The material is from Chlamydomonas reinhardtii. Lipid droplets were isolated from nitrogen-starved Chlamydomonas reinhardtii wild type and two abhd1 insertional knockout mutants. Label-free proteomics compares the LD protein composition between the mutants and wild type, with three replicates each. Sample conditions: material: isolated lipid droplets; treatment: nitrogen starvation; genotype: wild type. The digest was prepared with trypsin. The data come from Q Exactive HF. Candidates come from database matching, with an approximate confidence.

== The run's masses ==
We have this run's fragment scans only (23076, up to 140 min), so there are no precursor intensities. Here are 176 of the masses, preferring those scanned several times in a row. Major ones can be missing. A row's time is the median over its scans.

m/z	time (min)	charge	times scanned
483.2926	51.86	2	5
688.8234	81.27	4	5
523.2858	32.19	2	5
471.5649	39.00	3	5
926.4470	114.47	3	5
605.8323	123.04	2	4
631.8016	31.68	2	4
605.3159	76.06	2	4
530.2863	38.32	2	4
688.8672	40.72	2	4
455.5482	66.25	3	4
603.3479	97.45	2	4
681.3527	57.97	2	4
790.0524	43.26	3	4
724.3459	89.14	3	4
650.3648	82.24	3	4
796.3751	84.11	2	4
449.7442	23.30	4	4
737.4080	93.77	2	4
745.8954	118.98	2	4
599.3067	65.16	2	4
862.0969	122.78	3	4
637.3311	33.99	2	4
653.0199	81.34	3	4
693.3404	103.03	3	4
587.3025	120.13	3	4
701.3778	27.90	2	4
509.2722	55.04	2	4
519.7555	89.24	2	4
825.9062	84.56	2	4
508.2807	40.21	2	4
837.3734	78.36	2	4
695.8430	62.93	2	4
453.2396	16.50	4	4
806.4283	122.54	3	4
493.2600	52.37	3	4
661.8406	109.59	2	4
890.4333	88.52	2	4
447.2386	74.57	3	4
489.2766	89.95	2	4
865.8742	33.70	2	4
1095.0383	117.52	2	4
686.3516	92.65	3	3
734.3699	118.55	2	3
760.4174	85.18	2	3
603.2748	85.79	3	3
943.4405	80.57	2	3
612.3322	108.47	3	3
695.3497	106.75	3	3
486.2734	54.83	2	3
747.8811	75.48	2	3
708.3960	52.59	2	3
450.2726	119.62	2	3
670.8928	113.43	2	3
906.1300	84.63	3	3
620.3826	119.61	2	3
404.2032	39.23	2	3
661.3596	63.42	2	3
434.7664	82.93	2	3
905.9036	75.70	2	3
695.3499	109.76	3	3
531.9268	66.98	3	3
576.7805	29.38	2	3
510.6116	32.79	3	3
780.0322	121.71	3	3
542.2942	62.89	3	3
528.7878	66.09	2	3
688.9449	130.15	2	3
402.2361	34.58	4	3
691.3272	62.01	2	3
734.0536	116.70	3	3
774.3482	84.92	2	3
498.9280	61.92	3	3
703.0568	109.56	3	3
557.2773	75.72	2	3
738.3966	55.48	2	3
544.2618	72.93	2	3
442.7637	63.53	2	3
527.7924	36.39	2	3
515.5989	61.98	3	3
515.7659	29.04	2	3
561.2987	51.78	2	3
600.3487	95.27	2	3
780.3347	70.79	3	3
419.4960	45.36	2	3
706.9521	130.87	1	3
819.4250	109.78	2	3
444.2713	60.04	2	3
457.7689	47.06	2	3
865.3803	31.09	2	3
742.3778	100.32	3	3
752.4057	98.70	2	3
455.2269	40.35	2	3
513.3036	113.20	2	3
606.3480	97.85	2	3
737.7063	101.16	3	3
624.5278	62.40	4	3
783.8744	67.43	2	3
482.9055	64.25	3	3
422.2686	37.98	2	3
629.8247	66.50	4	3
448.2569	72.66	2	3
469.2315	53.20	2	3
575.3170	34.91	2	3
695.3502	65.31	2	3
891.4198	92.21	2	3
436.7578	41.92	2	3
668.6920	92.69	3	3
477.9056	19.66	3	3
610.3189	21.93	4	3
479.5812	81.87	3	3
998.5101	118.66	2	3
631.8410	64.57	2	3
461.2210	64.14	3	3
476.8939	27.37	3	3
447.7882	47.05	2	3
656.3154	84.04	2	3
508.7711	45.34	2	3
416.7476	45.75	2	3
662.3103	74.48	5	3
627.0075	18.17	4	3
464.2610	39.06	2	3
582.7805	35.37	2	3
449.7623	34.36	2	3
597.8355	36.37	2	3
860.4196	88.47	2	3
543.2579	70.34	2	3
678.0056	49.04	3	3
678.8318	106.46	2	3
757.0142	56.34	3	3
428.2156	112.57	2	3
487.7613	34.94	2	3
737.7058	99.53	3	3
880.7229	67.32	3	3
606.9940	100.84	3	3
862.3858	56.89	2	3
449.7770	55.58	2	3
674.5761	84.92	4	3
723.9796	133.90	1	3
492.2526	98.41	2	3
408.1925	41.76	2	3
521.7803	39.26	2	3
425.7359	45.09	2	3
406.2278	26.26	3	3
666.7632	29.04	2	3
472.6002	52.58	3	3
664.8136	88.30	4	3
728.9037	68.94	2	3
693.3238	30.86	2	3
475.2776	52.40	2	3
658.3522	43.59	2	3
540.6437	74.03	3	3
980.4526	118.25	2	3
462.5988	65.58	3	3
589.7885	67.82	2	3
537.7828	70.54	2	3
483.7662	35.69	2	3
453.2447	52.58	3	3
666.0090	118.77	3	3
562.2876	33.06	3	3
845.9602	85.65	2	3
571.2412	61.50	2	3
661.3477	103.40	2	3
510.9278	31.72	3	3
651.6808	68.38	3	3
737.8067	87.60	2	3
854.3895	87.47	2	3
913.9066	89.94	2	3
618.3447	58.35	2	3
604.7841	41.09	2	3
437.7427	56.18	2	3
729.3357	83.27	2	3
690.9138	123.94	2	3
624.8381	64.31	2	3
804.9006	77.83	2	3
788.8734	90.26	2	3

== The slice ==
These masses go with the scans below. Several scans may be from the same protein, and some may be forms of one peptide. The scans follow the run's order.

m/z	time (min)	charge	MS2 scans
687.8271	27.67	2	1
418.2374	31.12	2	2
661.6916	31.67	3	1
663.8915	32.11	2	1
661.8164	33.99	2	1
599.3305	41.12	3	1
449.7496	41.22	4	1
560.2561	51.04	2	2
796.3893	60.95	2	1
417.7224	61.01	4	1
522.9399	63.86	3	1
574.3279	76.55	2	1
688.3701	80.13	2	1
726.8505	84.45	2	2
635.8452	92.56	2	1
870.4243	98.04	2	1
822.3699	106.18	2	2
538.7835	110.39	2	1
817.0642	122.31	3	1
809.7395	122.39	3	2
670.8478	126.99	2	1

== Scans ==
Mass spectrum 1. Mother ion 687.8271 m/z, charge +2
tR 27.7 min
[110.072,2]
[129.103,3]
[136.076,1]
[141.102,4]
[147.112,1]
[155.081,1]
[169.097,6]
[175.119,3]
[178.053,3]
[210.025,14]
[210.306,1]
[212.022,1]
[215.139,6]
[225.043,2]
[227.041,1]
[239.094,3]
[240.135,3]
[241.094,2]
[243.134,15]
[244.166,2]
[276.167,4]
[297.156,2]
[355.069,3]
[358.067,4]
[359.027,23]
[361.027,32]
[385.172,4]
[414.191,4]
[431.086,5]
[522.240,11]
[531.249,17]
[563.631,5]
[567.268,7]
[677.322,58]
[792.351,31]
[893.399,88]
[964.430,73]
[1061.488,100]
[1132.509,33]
First choice: LEAPATDGGASETR
Match confidence: 0.99
From: Protein kinase domain-containing protein (CHLRE_03g176400v5, A0A2K3DXF0)
Fragment matches:
1061.49 → y11
893.40 → y9
964.43 → y10
677.32 → y7
792.35 → y8
531.25 → y11++
243.13 → b2
522.24 → y11-H2O++
169.10 → internal AP
215.14 → a2
385.17 → internal PATD
276.17 → y2
141.10 → internal AP-CO
175.12 → y1
240.14 → internal APA

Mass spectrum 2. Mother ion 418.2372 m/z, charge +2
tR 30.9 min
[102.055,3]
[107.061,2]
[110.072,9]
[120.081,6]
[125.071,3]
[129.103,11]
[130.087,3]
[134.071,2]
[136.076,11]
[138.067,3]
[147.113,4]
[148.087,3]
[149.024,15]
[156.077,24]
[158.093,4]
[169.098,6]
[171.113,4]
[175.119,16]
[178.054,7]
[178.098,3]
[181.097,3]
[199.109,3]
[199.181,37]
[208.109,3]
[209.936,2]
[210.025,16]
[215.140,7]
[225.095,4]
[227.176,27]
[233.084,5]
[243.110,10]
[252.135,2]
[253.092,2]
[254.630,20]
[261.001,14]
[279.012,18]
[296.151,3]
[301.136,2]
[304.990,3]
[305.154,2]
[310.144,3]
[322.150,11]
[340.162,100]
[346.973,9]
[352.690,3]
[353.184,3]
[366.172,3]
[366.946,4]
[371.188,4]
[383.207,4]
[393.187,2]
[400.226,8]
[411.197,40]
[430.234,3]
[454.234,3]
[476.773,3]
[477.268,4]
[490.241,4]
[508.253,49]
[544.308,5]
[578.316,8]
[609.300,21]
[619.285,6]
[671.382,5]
First choice: LLTPAPSH
Match confidence: 0.99
From: Uncharacterized protein (CHLRE_06g278750v5, A8J1X0)
Fragment matches:
340.16 → y3
508.25 → y5
411.20 → y4
199.18 → a2
227.18 → b2
156.08 → y1
609.30 → y6
254.63 → y5++
322.15 → y3-H2O
243.11 → y2
110.07 → imm H
215.14 → internal LT
169.10 → internal PA
171.11 → internal TP-CO
490.24 → y5-H2O
225.10 → y2-H2O
353.18 → internal PAPS
352.69 → y7-H2O++
296.15 → y6-H2O++
181.10 → internal TP-H2O
199.11 → internal TP
138.07 → y1-H2O
393.19 → y4-H2O
305.15 → y6++

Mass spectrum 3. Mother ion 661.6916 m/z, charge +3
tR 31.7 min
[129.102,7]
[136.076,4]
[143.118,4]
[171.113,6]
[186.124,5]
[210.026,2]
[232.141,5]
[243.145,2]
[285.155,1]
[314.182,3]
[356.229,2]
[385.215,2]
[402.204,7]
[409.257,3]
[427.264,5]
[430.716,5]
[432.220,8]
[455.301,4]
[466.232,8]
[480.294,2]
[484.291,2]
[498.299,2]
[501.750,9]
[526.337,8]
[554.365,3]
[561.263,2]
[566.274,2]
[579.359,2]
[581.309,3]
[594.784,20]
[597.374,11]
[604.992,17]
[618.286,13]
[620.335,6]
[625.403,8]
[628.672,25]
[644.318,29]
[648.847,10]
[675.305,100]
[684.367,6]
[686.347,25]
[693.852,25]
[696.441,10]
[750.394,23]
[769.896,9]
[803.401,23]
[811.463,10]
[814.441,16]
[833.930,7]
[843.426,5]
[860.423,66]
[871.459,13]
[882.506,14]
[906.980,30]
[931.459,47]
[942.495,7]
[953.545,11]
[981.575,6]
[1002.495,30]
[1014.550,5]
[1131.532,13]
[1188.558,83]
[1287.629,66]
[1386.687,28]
First choice: VAAGGKLVVGEAAGKGGEAEGR
Match confidence: 0.99
From: Glycoside hydrolase (CHLRE_03g171050v5, A0A2K3DX29)
Fragment matches:
675.31 → y7
1188.56 → y13
1287.63 → y14
860.42 → y9
931.46 → y10
906.98 → y20++
1002.50 → y11
644.32 → y14++
1386.69 → y15
628.67 → y21+++
693.85 → y15++
750.39 → y16++
803.40 → y8
594.78 → y13++
604.99 → y20+++
814.44 → y17++
618.29 → y6
871.46 → y19++
1131.53 → y12
597.37 → b7
696.44 → b8
501.75 → y11++
466.23 → y10++
432.22 → y4
942.50 → y21++
402.20 → y8++
981.58 → b11
171.11 → b2
430.72 → y9++
232.14 → y2
186.12 → internal GK
143.12 → a2
581.31 → y19+++
314.18 → internal AGGK
561.26 → y5
243.15 → internal GGK
566.27 → y12++
579.36 → b7-H2O
356.23 → internal GGKL
484.29 → b6

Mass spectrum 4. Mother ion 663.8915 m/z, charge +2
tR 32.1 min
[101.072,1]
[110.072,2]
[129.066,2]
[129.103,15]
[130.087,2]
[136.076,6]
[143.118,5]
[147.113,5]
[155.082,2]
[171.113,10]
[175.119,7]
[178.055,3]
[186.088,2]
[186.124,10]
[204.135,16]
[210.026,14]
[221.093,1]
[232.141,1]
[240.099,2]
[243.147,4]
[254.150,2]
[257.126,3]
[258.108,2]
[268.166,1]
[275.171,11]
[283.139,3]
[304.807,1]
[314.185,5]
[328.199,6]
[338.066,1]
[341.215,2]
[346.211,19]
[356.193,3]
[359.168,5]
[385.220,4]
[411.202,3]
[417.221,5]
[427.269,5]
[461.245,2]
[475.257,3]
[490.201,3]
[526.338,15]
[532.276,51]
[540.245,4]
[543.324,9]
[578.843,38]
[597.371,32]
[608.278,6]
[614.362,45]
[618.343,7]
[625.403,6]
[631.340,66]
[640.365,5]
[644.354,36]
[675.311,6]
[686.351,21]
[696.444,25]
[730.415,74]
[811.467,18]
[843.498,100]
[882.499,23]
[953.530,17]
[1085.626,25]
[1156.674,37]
Against scan 3, the neutral mass is about 656.28 Da lighter. Recurring here: scan 3's b2, b7 and b8. Shifted by that mass: that scan's y8 to 147.11 (y1 here), y9 to 204.14 (y2 here), y10 to 275.17 (y3 here), y11 to 346.21 (y4 here), y12 to 475.26 (y5 here).
First choice: VAAGGKLVVGEAAGK
Match confidence: 0.99
From: Glycoside hydrolase (CHLRE_03g171050v5, A0A2K3DX29)
Fragment matches:
843.50 → y9
730.42 → y8
631.34 → y7
532.28 → y6
614.36 → y14++
578.84 → y13++
1156.67 → y13
597.37 → b7
1085.63 → y12
696.44 → b8
346.21 → y4
204.14 → y2
129.10 → y1-H2O
275.17 → y3
171.11 → b2
186.12 → y2-H2O
543.32 → y12++
328.20 → y4-H2O
143.12 → a2
314.19 → internal AGGK
147.11 → y1
243.15 → internal GGK
356.19 → b5
257.13 → internal AAGG
475.26 → y5
186.09 → internal AGG
130.09 → y1-NH3
240.10 → internal GEA-H2O
129.07 → internal AG
258.11 → internal GEA
101.07 → internal AG-CO

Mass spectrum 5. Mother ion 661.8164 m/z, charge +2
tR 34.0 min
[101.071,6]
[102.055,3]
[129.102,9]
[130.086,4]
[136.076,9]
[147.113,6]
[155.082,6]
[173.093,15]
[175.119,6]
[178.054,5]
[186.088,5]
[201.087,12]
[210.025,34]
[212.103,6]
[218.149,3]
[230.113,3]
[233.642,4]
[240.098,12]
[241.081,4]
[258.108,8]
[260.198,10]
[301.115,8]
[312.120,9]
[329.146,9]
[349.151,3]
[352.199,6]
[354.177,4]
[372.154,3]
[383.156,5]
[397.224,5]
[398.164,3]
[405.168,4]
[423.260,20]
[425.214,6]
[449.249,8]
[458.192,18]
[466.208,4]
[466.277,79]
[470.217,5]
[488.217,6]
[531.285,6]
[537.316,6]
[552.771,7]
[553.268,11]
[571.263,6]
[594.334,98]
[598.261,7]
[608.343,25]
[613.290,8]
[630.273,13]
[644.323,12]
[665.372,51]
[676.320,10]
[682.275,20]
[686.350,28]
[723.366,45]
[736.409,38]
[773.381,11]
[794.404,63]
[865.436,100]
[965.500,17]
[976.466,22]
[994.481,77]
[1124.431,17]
First choice: AEQEAADNAYLK
Match confidence: 0.99
From: ATP syntase-associated protein ASA1 (Asa1, Q85KI7)
Fragment matches:
865.44 → y8
994.48 → y9
794.40 → y7
723.37 → y6
608.34 → y5
976.47 → y9-H2O
423.26 → y3
458.19 → b4
173.09 → a2
201.09 → b2
240.10 → internal EQ-H2O
553.27 → y10-NH3++
260.20 → y2
312.12 → b3-NH3
136.08 → imm Y
129.10 → y1-H2O
329.15 → b3
258.11 → internal EQ
301.12 → internal ADN
552.77 → y10-H2O++
101.07 → imm Q
147.11 → y1
186.09 → internal NA
130.09 → y1-NH3
349.15 → internal NAY
372.15 → internal AADN
102.06 → imm E
230.11 → internal EQ-CO

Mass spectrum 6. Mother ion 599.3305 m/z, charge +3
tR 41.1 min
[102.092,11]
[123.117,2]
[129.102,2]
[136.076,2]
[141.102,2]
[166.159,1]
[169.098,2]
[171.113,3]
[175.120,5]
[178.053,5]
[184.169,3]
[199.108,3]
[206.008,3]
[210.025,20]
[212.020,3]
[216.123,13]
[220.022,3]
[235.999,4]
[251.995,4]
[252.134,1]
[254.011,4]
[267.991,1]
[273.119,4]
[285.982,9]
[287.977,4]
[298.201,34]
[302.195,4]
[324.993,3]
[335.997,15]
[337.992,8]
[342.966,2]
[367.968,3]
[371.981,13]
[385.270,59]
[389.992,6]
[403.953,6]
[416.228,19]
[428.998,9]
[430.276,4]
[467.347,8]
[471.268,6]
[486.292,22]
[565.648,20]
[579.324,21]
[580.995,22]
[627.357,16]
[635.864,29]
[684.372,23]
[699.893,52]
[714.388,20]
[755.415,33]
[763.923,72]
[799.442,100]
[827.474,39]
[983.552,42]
First choice: TPAQQIADRQKELAAR
Match confidence: 0.99
From: ATP syntase-associated protein ASA1 (Asa1, Q85KI7)
Fragment matches:
799.44 → y14++
763.92 → y13++
699.89 → y12++
755.42 → y13-NH3++
635.86 → y11++
486.29 → y8++
579.32 → y10++
565.65 → y15+++
627.36 → y11-NH3++
175.12 → y1
430.28 → y4
171.11 → a2
199.11 → b2
141.10 → internal PA-CO
169.10 → internal PA
252.13 → b3-H2O

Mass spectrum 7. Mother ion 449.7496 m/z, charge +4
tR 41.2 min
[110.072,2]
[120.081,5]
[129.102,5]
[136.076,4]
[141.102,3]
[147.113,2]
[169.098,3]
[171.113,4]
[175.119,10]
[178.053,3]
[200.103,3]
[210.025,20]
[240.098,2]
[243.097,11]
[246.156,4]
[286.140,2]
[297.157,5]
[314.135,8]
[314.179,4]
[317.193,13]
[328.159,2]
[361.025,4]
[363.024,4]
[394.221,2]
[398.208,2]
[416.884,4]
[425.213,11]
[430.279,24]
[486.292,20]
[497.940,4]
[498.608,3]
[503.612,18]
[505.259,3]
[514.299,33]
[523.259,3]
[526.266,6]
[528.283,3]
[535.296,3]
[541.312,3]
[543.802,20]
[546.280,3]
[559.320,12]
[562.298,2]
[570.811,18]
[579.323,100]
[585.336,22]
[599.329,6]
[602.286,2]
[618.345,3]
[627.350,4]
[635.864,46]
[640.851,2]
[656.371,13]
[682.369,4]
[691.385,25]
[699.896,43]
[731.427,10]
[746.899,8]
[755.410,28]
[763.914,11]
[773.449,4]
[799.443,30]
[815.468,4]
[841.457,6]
The same neutral mass as scan 6, in a different charge state and at about the same time. Shared peaks include scan 6's y1, y4, y8++, y10++, y11++, y12++ and y14++.
First choice: TPAQQIADRQKELAAR
Match confidence: 0.99
From: ATP syntase-associated protein ASA1 (Asa1, Q85KI7)
Fragment matches:
579.32 → y10++
635.86 → y11++
699.90 → y12++
799.44 → y14++
755.41 → y13-NH3++
691.39 → y12-NH3++
430.28 → y4
543.80 → y9++
486.29 → y8++
570.81 → y10-NH3++
317.19 → y3
559.32 → y5
425.21 → internal PAQQ
175.12 → y1
599.33 → parent+++
526.27 → b5
297.16 → internal PAQ
246.16 → y2
171.11 → a2
815.47 → y7
627.35 → y11-NH3++
541.31 → y5-H2O
200.10 → internal AQ
535.30 → y9-NH3++
169.10 → internal PA
546.28 → b10-H2O++
141.10 → internal PA-CO
398.21 → b4

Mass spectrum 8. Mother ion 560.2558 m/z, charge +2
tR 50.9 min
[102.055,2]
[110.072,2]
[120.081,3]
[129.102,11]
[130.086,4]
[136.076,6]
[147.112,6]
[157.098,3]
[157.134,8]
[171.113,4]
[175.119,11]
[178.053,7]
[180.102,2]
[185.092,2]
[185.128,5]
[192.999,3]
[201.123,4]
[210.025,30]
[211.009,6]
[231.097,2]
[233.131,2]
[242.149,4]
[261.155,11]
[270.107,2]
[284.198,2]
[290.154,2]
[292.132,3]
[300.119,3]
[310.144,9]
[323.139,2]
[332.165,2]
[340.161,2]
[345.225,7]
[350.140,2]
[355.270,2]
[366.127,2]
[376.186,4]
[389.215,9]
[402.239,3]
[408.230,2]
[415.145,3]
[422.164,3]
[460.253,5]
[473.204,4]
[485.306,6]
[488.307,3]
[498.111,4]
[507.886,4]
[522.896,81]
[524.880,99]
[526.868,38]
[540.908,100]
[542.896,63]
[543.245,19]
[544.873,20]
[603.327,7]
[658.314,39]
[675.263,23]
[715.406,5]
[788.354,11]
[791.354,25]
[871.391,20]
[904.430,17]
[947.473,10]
First choice: ALM[+15.9949]IDSYM[+31.9898]K
Match confidence: 0.40
From: Glycoside hydrolase (CHLRE_03g171050v5, A0A2K3DX29), if the peptide is right
Fragment matches:
675.26 → y5
871.39 → y7-CH4SO
129.10 → y1-H2O
788.35 → y6
310.14 → y2
157.13 → a2
136.08 → imm Y
147.11 → y1
185.13 → b2
473.20 → y3
130.09 → y1-NH3
292.13 → y2-H2O
332.17 → b3

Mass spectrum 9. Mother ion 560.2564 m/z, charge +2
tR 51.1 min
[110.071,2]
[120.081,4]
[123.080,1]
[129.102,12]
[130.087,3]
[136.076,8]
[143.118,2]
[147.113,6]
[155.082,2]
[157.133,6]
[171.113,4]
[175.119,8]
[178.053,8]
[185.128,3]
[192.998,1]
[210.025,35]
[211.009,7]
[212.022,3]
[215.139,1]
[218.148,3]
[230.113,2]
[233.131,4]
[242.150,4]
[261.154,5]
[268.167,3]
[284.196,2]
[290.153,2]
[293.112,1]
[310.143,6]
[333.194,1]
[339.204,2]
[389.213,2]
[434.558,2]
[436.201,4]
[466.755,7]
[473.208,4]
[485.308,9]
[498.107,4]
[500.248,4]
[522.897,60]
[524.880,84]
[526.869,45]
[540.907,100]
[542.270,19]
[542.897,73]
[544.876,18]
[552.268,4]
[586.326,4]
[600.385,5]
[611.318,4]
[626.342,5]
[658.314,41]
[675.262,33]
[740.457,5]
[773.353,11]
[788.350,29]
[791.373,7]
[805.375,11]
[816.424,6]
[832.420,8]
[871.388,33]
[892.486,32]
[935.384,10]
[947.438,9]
First choice: ALM[+15.9949]IDSYM[+31.9898]K
Match confidence: 0.75
From: Glycoside hydrolase (CHLRE_03g171050v5, A0A2K3DX29), if the peptide is right
Fragment matches:
675.26 → y5
871.39 → y7-CH4SO
788.35 → y6
129.10 → y1-H2O
935.38 → y7
136.08 → imm Y
157.13 → a2
147.11 → y1
310.14 → y2
473.21 → y3
185.13 → b2
268.17 → b3-CH4SO
130.09 → y1-NH3

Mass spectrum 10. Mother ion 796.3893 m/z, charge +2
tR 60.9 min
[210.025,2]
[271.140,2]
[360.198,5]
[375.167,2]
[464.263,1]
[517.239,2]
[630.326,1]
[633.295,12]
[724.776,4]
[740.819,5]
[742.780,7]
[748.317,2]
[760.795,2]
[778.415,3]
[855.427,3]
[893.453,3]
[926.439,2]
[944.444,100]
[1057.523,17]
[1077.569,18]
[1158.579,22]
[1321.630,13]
First choice: AAQYTLPVDSADANR
Match confidence: 0.99
From: Transmembrane protein 115 (CHLRE_17g706850v5, A8IRB6)
Fragment matches:
944.44 → y9
1158.58 → y11
1057.52 → y10
1321.63 → y12
633.30 → y6
360.20 → y3
271.14 → b3
926.44 → y9-H2O
517.24 → b5-H2O
748.32 → y7
630.33 → b6-H2O

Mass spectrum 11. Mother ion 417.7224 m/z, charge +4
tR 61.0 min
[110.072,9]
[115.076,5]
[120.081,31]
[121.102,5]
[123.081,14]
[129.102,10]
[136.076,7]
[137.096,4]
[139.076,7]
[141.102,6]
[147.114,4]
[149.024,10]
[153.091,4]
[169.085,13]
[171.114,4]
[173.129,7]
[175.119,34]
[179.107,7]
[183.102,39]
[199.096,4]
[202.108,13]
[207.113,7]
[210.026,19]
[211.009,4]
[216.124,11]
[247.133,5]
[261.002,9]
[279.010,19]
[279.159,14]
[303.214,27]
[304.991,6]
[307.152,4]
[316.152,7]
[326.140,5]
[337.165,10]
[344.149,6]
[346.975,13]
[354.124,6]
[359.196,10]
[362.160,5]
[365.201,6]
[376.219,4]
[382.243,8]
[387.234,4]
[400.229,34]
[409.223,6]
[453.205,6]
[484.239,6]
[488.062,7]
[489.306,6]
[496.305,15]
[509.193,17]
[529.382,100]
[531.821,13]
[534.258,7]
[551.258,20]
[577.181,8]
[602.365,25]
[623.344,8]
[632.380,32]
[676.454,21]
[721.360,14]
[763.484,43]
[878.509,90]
First choice: M[+15.9949]SHHPALDSFLLKR
Match confidence: 0.99
From: ATP syntase-associated protein ASA1 (Asa1, Q85KI7)
Fragment matches:
529.38 → y4
878.51 → y7
763.48 → y6
175.12 → y1
120.08 → imm F
303.21 → y2
676.45 → y5
509.19 → b4
496.31 → y8++
531.82 → y9++
110.07 → imm H
382.24 → y6++
316.15 → internal LDS
354.12 → b3-H2O
453.21 → b8++
484.24 → internal PALDS
344.15 → internal SHH-H2O
362.16 → internal SHH
387.23 → y10+++

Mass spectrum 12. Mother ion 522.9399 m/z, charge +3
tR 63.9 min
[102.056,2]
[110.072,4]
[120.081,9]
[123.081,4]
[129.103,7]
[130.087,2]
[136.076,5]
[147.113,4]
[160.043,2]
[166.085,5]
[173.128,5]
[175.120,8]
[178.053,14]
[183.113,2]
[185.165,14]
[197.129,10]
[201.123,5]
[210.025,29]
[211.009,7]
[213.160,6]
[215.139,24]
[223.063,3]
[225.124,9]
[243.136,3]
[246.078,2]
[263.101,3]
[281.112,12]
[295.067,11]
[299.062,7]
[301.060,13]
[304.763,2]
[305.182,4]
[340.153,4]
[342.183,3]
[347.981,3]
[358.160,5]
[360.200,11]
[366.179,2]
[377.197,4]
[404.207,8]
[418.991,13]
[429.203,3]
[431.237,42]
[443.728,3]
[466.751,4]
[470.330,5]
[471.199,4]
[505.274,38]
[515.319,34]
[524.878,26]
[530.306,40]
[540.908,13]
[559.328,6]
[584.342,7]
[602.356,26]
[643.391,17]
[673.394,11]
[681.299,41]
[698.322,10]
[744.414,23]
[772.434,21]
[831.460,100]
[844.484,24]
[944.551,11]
First choice: QVGHFEPELVAGRGA
Match confidence: 0.90
From: ATP syntase-associated protein ASA1 (Asa1, Q85KI7)
Fragment matches:
431.24 → y5
681.30 → b6-NH3
530.31 → y6
772.43 → y8
643.39 → y7
360.20 → y4
698.32 → b6
120.08 → imm F
404.21 → b4-H2O
471.20 → internal GHFE
110.07 → imm H
102.06 → imm E
Likely also present: VLSAASPLTGK (2+, m/z 522.31): y1 147.11, b2 213.16, y3 305.18, y5 515.32, y6 602.36, y7 673.39, y9 831.46

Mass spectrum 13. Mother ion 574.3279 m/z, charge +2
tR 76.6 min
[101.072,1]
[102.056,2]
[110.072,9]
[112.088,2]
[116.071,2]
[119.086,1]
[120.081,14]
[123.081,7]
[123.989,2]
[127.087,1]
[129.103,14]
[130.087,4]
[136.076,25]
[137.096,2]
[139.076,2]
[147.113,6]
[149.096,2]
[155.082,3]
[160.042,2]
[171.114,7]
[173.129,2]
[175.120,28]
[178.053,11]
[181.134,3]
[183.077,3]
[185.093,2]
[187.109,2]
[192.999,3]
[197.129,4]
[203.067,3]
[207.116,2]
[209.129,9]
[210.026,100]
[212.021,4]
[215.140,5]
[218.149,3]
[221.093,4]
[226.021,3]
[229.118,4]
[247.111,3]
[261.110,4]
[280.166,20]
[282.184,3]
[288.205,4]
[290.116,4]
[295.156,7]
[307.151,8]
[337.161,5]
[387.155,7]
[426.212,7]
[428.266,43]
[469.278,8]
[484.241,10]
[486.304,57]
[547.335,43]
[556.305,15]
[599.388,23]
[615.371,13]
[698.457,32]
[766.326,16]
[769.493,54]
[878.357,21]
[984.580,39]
First choice: YGSAAVIPTLR
Match confidence: 0.99
From: Mitochondrial carrier protein (CHLRE_16g695950v5, A0A2K3CSA9)
Fragment matches:
486.30 → y4
769.49 → y7
984.58 → y10
698.46 → y6
175.12 → y1
136.08 → imm Y
599.39 → y5
469.28 → y4-NH3
290.12 → b3-H2O
221.09 → b2
288.21 → y2
112.09 → imm R-NH3

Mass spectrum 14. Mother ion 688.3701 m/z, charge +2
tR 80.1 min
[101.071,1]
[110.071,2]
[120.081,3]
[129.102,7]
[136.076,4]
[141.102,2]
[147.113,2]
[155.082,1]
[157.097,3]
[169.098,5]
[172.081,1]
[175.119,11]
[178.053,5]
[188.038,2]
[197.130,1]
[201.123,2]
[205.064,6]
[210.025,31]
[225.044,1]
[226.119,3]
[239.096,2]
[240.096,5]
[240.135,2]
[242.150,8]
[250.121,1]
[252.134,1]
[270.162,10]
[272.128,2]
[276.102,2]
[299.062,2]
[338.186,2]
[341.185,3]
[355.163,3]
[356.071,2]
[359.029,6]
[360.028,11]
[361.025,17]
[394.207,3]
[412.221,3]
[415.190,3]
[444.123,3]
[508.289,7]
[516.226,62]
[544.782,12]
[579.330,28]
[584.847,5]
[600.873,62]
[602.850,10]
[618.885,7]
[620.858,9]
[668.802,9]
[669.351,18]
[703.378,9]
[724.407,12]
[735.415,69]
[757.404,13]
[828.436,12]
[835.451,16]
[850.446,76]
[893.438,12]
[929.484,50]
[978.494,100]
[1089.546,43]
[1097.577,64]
First choice: GVLQQDGVAGLYR
Match confidence: 0.99
From: Mitochondrial carrier protein (CHLRE_16g695950v5, A0A2K3CSA9)
Fragment matches:
978.49 → y9
850.45 → y8
735.42 → y7
1089.55 → y10-NH3
579.33 → y5
544.78 → y10-H2O++
175.12 → y1
242.15 → internal LQ
129.10 → a2
508.29 → y4
136.08 → imm Y
157.10 → b2
338.19 → y2
101.07 → imm Q

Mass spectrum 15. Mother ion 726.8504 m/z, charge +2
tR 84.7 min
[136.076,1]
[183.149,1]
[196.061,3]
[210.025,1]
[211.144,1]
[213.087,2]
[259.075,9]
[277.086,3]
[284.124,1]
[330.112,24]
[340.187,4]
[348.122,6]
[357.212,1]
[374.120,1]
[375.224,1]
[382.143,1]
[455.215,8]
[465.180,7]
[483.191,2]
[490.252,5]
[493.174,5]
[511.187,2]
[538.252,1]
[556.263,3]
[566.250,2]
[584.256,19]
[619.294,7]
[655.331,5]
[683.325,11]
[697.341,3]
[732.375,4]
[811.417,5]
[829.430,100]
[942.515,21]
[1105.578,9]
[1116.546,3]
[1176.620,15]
First choice: EM[+15.9949]AYIPLEDEVK
Match confidence: 0.99
From: ADP,ATP carrier protein (CHLRE_08g358526v5, A8JID6)
Fragment matches:
829.43 → y7
330.11 → b3-H2O
942.52 → y8
584.26 → internal PLEDE
1176.62 → y10
683.33 → internal PLEDEV
1105.58 → y9
259.08 → b2-H2O
455.22 → internal PLED
619.29 → y5
348.12 → b3
490.25 → y4
811.42 → y7-H2O
493.17 → b4-H2O
732.38 → y6
340.19 → internal PLE
277.09 → b2
511.19 → b4
483.19 → a4
213.09 → b2-CH4SO
136.08 → imm Y
357.21 → y3-H2O
284.12 → b3-CH4SO
375.22 → y3
211.14 → internal IP
183.15 → internal IP-CO
374.12 → internal EDE
382.14 → internal M[+15.9949]AY

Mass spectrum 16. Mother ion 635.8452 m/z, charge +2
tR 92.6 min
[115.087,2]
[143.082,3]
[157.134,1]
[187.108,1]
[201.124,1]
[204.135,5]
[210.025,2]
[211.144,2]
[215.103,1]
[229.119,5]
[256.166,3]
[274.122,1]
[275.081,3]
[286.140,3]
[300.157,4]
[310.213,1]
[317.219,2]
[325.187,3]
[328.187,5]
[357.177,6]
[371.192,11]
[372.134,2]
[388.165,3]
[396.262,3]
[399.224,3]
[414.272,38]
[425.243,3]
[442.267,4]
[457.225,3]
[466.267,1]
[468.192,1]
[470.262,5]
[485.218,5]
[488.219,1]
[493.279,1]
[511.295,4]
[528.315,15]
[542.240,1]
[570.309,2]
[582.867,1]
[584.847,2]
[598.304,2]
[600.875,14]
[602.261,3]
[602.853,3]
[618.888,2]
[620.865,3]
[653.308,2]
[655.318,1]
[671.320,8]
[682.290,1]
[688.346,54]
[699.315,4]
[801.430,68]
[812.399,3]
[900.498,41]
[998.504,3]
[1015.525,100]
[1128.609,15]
First choice: AAIDVIC[+57.0215]NPLGK
Match confidence: 0.99
From: ADP,ATP carrier protein (CHLRE_08g358526v5, A8JID6)
Fragment matches:
1015.53 → y9
801.43 → y7
688.35 → y6
900.50 → y8
414.27 → y4
528.32 → y5
1128.61 → y10
371.19 → b4
671.32 → y6-NH3
229.12 → internal ID
328.19 → internal IDV
485.22 → internal IC[+57.0215]NP
470.26 → b5
204.14 → y2
300.16 → internal AID
442.27 → a5
275.08 → internal C[+57.0215]N
143.08 → b2
388.17 → internal IC[+57.0215]N
998.50 → y9-NH3
396.26 → y4-H2O
399.22 → internal AIDV
256.17 → b3
325.19 → internal NPL
317.22 → y3
372.13 → internal C[+57.0215]NP
211.14 → internal PL
115.09 → a2
488.22 → internal DVIC[+57.0215]
215.10 → internal DV
274.12 → internal IC[+57.0215]
187.11 → y2-NH3
201.12 → internal ID-CO

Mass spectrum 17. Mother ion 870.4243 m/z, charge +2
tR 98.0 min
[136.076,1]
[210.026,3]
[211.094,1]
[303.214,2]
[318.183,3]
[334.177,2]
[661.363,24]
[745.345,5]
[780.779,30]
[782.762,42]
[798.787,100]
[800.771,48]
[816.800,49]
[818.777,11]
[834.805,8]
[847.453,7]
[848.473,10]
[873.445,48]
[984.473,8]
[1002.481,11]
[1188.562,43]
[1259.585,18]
First choice: FGLYAWEPDGSVDRK
Match confidence: 0.99
From: Glycoside hydrolase (CHLRE_03g171050v5, A0A2K3DX29)
Fragment matches:
873.45 → y8
1188.56 → y10
661.36 → y6
1259.59 → y11
1002.48 → y9
984.47 → y9-H2O
318.18 → b3
303.21 → y2
334.18 → internal GLY
136.08 → imm Y

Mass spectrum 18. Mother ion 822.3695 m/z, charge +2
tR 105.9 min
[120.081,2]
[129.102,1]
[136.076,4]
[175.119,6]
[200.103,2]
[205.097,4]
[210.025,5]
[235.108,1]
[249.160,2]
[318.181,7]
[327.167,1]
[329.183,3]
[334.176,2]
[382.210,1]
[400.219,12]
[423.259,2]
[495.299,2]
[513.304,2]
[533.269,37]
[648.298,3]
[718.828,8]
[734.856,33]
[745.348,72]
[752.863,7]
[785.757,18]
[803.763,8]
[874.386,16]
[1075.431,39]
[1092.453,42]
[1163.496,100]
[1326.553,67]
Relative to scan 17, this peptide measures about 96.11 Da lighter. Recurring here: scan 17's b3. Shifted by that mass: that scan's y10 to 1092.45 (y9 here), y11 to 1163.50 (y10 here).
First choice: FGLYAW[+31.9898]EPDGSVDR
Match confidence: 0.90
From: Glycoside hydrolase (CHLRE_03g171050v5, A0A2K3DX29)
Fragment matches:
1163.50 → y10
745.35 → y7
1326.55 → y11
1092.45 → y9
1075.43 → y9-NH3
533.27 → y5
874.39 → y8
318.18 → b3
175.12 → y1
205.10 → b2
136.08 → imm Y
648.30 → y6
120.08 → imm F
334.18 → internal GLY
235.11 → internal YA

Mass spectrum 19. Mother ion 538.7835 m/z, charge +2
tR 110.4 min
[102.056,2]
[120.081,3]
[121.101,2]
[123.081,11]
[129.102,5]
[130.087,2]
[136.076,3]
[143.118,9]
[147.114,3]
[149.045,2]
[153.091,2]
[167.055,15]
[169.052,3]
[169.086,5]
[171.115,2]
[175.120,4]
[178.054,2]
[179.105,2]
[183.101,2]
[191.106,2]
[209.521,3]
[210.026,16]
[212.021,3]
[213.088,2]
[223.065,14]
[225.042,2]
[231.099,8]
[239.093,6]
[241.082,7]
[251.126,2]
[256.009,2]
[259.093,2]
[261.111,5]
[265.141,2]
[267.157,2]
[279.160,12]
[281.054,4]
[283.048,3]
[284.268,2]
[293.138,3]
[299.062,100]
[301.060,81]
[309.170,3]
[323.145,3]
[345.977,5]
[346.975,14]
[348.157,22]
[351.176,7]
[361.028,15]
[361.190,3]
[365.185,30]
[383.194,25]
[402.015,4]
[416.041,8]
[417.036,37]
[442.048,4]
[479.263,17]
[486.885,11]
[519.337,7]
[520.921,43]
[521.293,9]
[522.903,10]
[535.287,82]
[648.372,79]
First choice: EEGILGLW[+31.9898]K
Match confidence: 0.90
From: Uncharacterized protein (CHLRE_06g278750v5, A8J1X0)
Fragment matches:
535.29 → y4
648.37 → y5
365.19 → y2
348.16 → y2-NH3
231.10 → a2
241.08 → b2-H2O
129.10 → y1-H2O
147.11 → y1
130.09 → y1-NH3
259.09 → b2
102.06 → a1

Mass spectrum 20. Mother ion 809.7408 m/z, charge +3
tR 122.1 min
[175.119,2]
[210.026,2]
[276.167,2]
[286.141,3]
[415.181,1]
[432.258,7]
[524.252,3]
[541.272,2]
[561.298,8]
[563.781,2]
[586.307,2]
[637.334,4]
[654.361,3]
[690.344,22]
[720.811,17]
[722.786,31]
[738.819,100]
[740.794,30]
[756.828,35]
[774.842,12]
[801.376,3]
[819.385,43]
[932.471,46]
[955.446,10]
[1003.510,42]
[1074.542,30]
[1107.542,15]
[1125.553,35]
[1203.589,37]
First choice: QVQGQLGEDLGVEAALEEEGVTR
Match confidence: 0.99
From: Glycoside hydrolase (CHLRE_03g171050v5, A0A2K3DX29)
Fragment matches:
932.47 → y8
819.39 → y7
1003.51 → y9
1203.59 → y11
1125.55 → b11
1074.54 → y10
690.34 → y6
1107.54 → b11-H2O
955.45 → b9
561.30 → y5
432.26 → y4
637.33 → b6-NH3
654.36 → b6
801.38 → y7-H2O
524.25 → b5-NH3
286.14 → internal DLG
541.27 → b5
276.17 → y2
175.12 → y1
415.18 → internal LGED

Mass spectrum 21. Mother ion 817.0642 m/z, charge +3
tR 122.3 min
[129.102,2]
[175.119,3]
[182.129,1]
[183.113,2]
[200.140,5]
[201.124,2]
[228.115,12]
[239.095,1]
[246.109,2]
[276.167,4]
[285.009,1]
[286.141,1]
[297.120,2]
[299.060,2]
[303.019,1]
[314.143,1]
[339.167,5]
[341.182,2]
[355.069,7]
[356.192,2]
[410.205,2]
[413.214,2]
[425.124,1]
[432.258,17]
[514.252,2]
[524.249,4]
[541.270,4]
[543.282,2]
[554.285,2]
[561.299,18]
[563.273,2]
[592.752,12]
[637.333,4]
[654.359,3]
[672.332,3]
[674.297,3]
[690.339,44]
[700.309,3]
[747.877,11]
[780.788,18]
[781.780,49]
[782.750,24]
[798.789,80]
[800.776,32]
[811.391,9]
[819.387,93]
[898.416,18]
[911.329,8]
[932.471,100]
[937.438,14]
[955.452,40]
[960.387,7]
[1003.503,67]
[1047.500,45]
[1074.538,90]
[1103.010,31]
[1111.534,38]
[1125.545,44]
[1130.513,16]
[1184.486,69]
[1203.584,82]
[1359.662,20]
Compared with scan 20, the neutral mass is about 21.97 Da heavier. The peaks in common include scan 20's y2, y4, y5, y6, y7, y8, y9 and y10.
First choice: QVQGQLGEDLGVEAALEEEGVTR plus a sodium ion in place of a proton (+21.982 Da), site not determined
Match confidence: 0.90
From: Glycoside hydrolase (CHLRE_03g171050v5, A0A2K3DX29)
Fragment matches:
932.47 → y8
819.39 → y7
1074.54 → y10
1003.50 → y9
1047.50 → y20++
690.34 → y6
1125.55 → b11
955.45 → b9
1111.53 → y21++
1103.01 → y21-NH3++
898.42 → y17++
561.30 → y5
432.26 → y4
937.44 → b9-H2O
747.88 → y14++
811.39 → parent-NH3+++
339.17 → b3-NH3
200.14 → a2
637.33 → b6-NH3
541.27 → b5
276.17 → y2
524.25 → b5-NH3
672.33 → y6-H2O
654.36 → b6
175.12 → y1
183.11 → internal VT-H2O
413.21 → b4
543.28 → y5-H2O
201.12 → internal VT
356.19 → b3
286.14 → internal DLG

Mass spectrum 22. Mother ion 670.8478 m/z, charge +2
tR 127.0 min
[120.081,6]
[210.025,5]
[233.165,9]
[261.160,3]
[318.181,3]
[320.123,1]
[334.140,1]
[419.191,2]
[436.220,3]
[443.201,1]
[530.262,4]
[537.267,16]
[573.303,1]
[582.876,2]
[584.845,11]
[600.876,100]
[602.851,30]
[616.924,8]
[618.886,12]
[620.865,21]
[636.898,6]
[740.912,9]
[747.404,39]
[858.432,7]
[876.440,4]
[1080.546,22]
First choice: FLGFEPITW[+31.9898]AK
Match confidence: 0.90
From: ADP,ATP carrier protein (CHLRE_08g358526v5, A8JID6)
Fragment matches:
747.40 → y6
1080.55 → y9
537.27 → y4
233.17 → a2
858.43 → y7-H2O
120.08 → imm F
876.44 → y7
530.26 → internal PITW[+31.9898]
261.16 → b2
318.18 → b3
436.22 → y3
419.19 → y3-NH3
334.14 → internal GFE

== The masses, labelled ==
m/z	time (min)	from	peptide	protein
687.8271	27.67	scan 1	LEAPATDGGASETR	Protein kinase domain-containing protein (A0A2K3DXF0)
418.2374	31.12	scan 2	LLTPAPSH	Uncharacterized protein (A8J1X0)
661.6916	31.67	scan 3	VAAGGKLVVGEAAGKGGEAEGR	Glycoside hydrolase (A0A2K3DX29)
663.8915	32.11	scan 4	VAAGGKLVVGEAAGK	Glycoside hydrolase (A0A2K3DX29)
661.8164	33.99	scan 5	AEQEAADNAYLK	Asa1
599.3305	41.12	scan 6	TPAQQIADRQKELAAR	Asa1
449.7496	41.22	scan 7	TPAQQIADRQKELAAR	Asa1
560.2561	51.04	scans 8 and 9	ALM[+15.9949]IDSYM[+31.9898]K (uncertain)	Glycoside hydrolase (A0A2K3DX29), if the peptide is right
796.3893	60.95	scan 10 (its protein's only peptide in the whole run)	AAQYTLPVDSADANR	Transmembrane protein 115 (A8IRB6) (rests on one peptide)
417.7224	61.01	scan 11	M[+15.9949]SHHPALDSFLLKR	Asa1
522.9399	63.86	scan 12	QVGHFEPELVAGRGA	Asa1
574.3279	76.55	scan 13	YGSAAVIPTLR	Mitochondrial carrier protein (A0A2K3CSA9)
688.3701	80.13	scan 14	GVLQQDGVAGLYR	Mitochondrial carrier protein (A0A2K3CSA9)
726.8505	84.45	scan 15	EM[+15.9949]AYIPLEDEVK	ADP,ATP carrier protein (A8JID6)
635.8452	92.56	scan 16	AAIDVIC[+57.0215]NPLGK	ADP,ATP carrier protein (A8JID6)
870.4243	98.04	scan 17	FGLYAWEPDGSVDRK	Glycoside hydrolase (A0A2K3DX29)
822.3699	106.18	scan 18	FGLYAW[+31.9898]EPDGSVDR	Glycoside hydrolase (A0A2K3DX29)
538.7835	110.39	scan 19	EEGILGLW[+31.9898]K	Uncharacterized protein (A8J1X0)
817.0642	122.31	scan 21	QVQGQLGEDLGVEAALEEEGVTR plus a sodium ion in place of a proton (+21.982 Da), site not determined	Glycoside hydrolase (A0A2K3DX29)
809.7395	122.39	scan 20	QVQGQLGEDLGVEAALEEEGVTR	Glycoside hydrolase (A0A2K3DX29)
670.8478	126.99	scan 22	FLGFEPITW[+31.9898]AK	ADP,ATP carrier protein (A8JID6)

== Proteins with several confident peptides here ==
- Scans 2 and 19: 2 peptides of Uncharacterized protein (CHLRE_06g278750v5, A8J1X0). These scans cover residues 164-172 and 291-298 of its 298 residues.
- Scans 3, 4, 17, 18, 20 and 21: 5 peptides of Glycoside hydrolase (CHLRE_03g171050v5, A0A2K3DX29). These scans cover residues 413-427 and 455-499 of its 508 residues. Scans 8 and 9 may belong here too.
- Scans 5, 6, 7, 11 and 12: 4 peptides of ATP syntase-associated protein ASA1 (Asa1, Q85KI7). These scans cover residues 269-282, 390-405, 411-422 and 562-576 of its 576 residues.
- Scans 13 and 14: 2 peptides of Mitochondrial carrier protein (CHLRE_16g695950v5, A0A2K3CSA9). These scans cover residues 147-159 and 327-337 of its 385 residues.
- Scans 15, 16 and 22: 3 peptides of ADP,ATP carrier protein (CHLRE_08g358526v5, A8JID6). These scans cover residues 80-90, 480-491 and 496-507 of its 577 residues.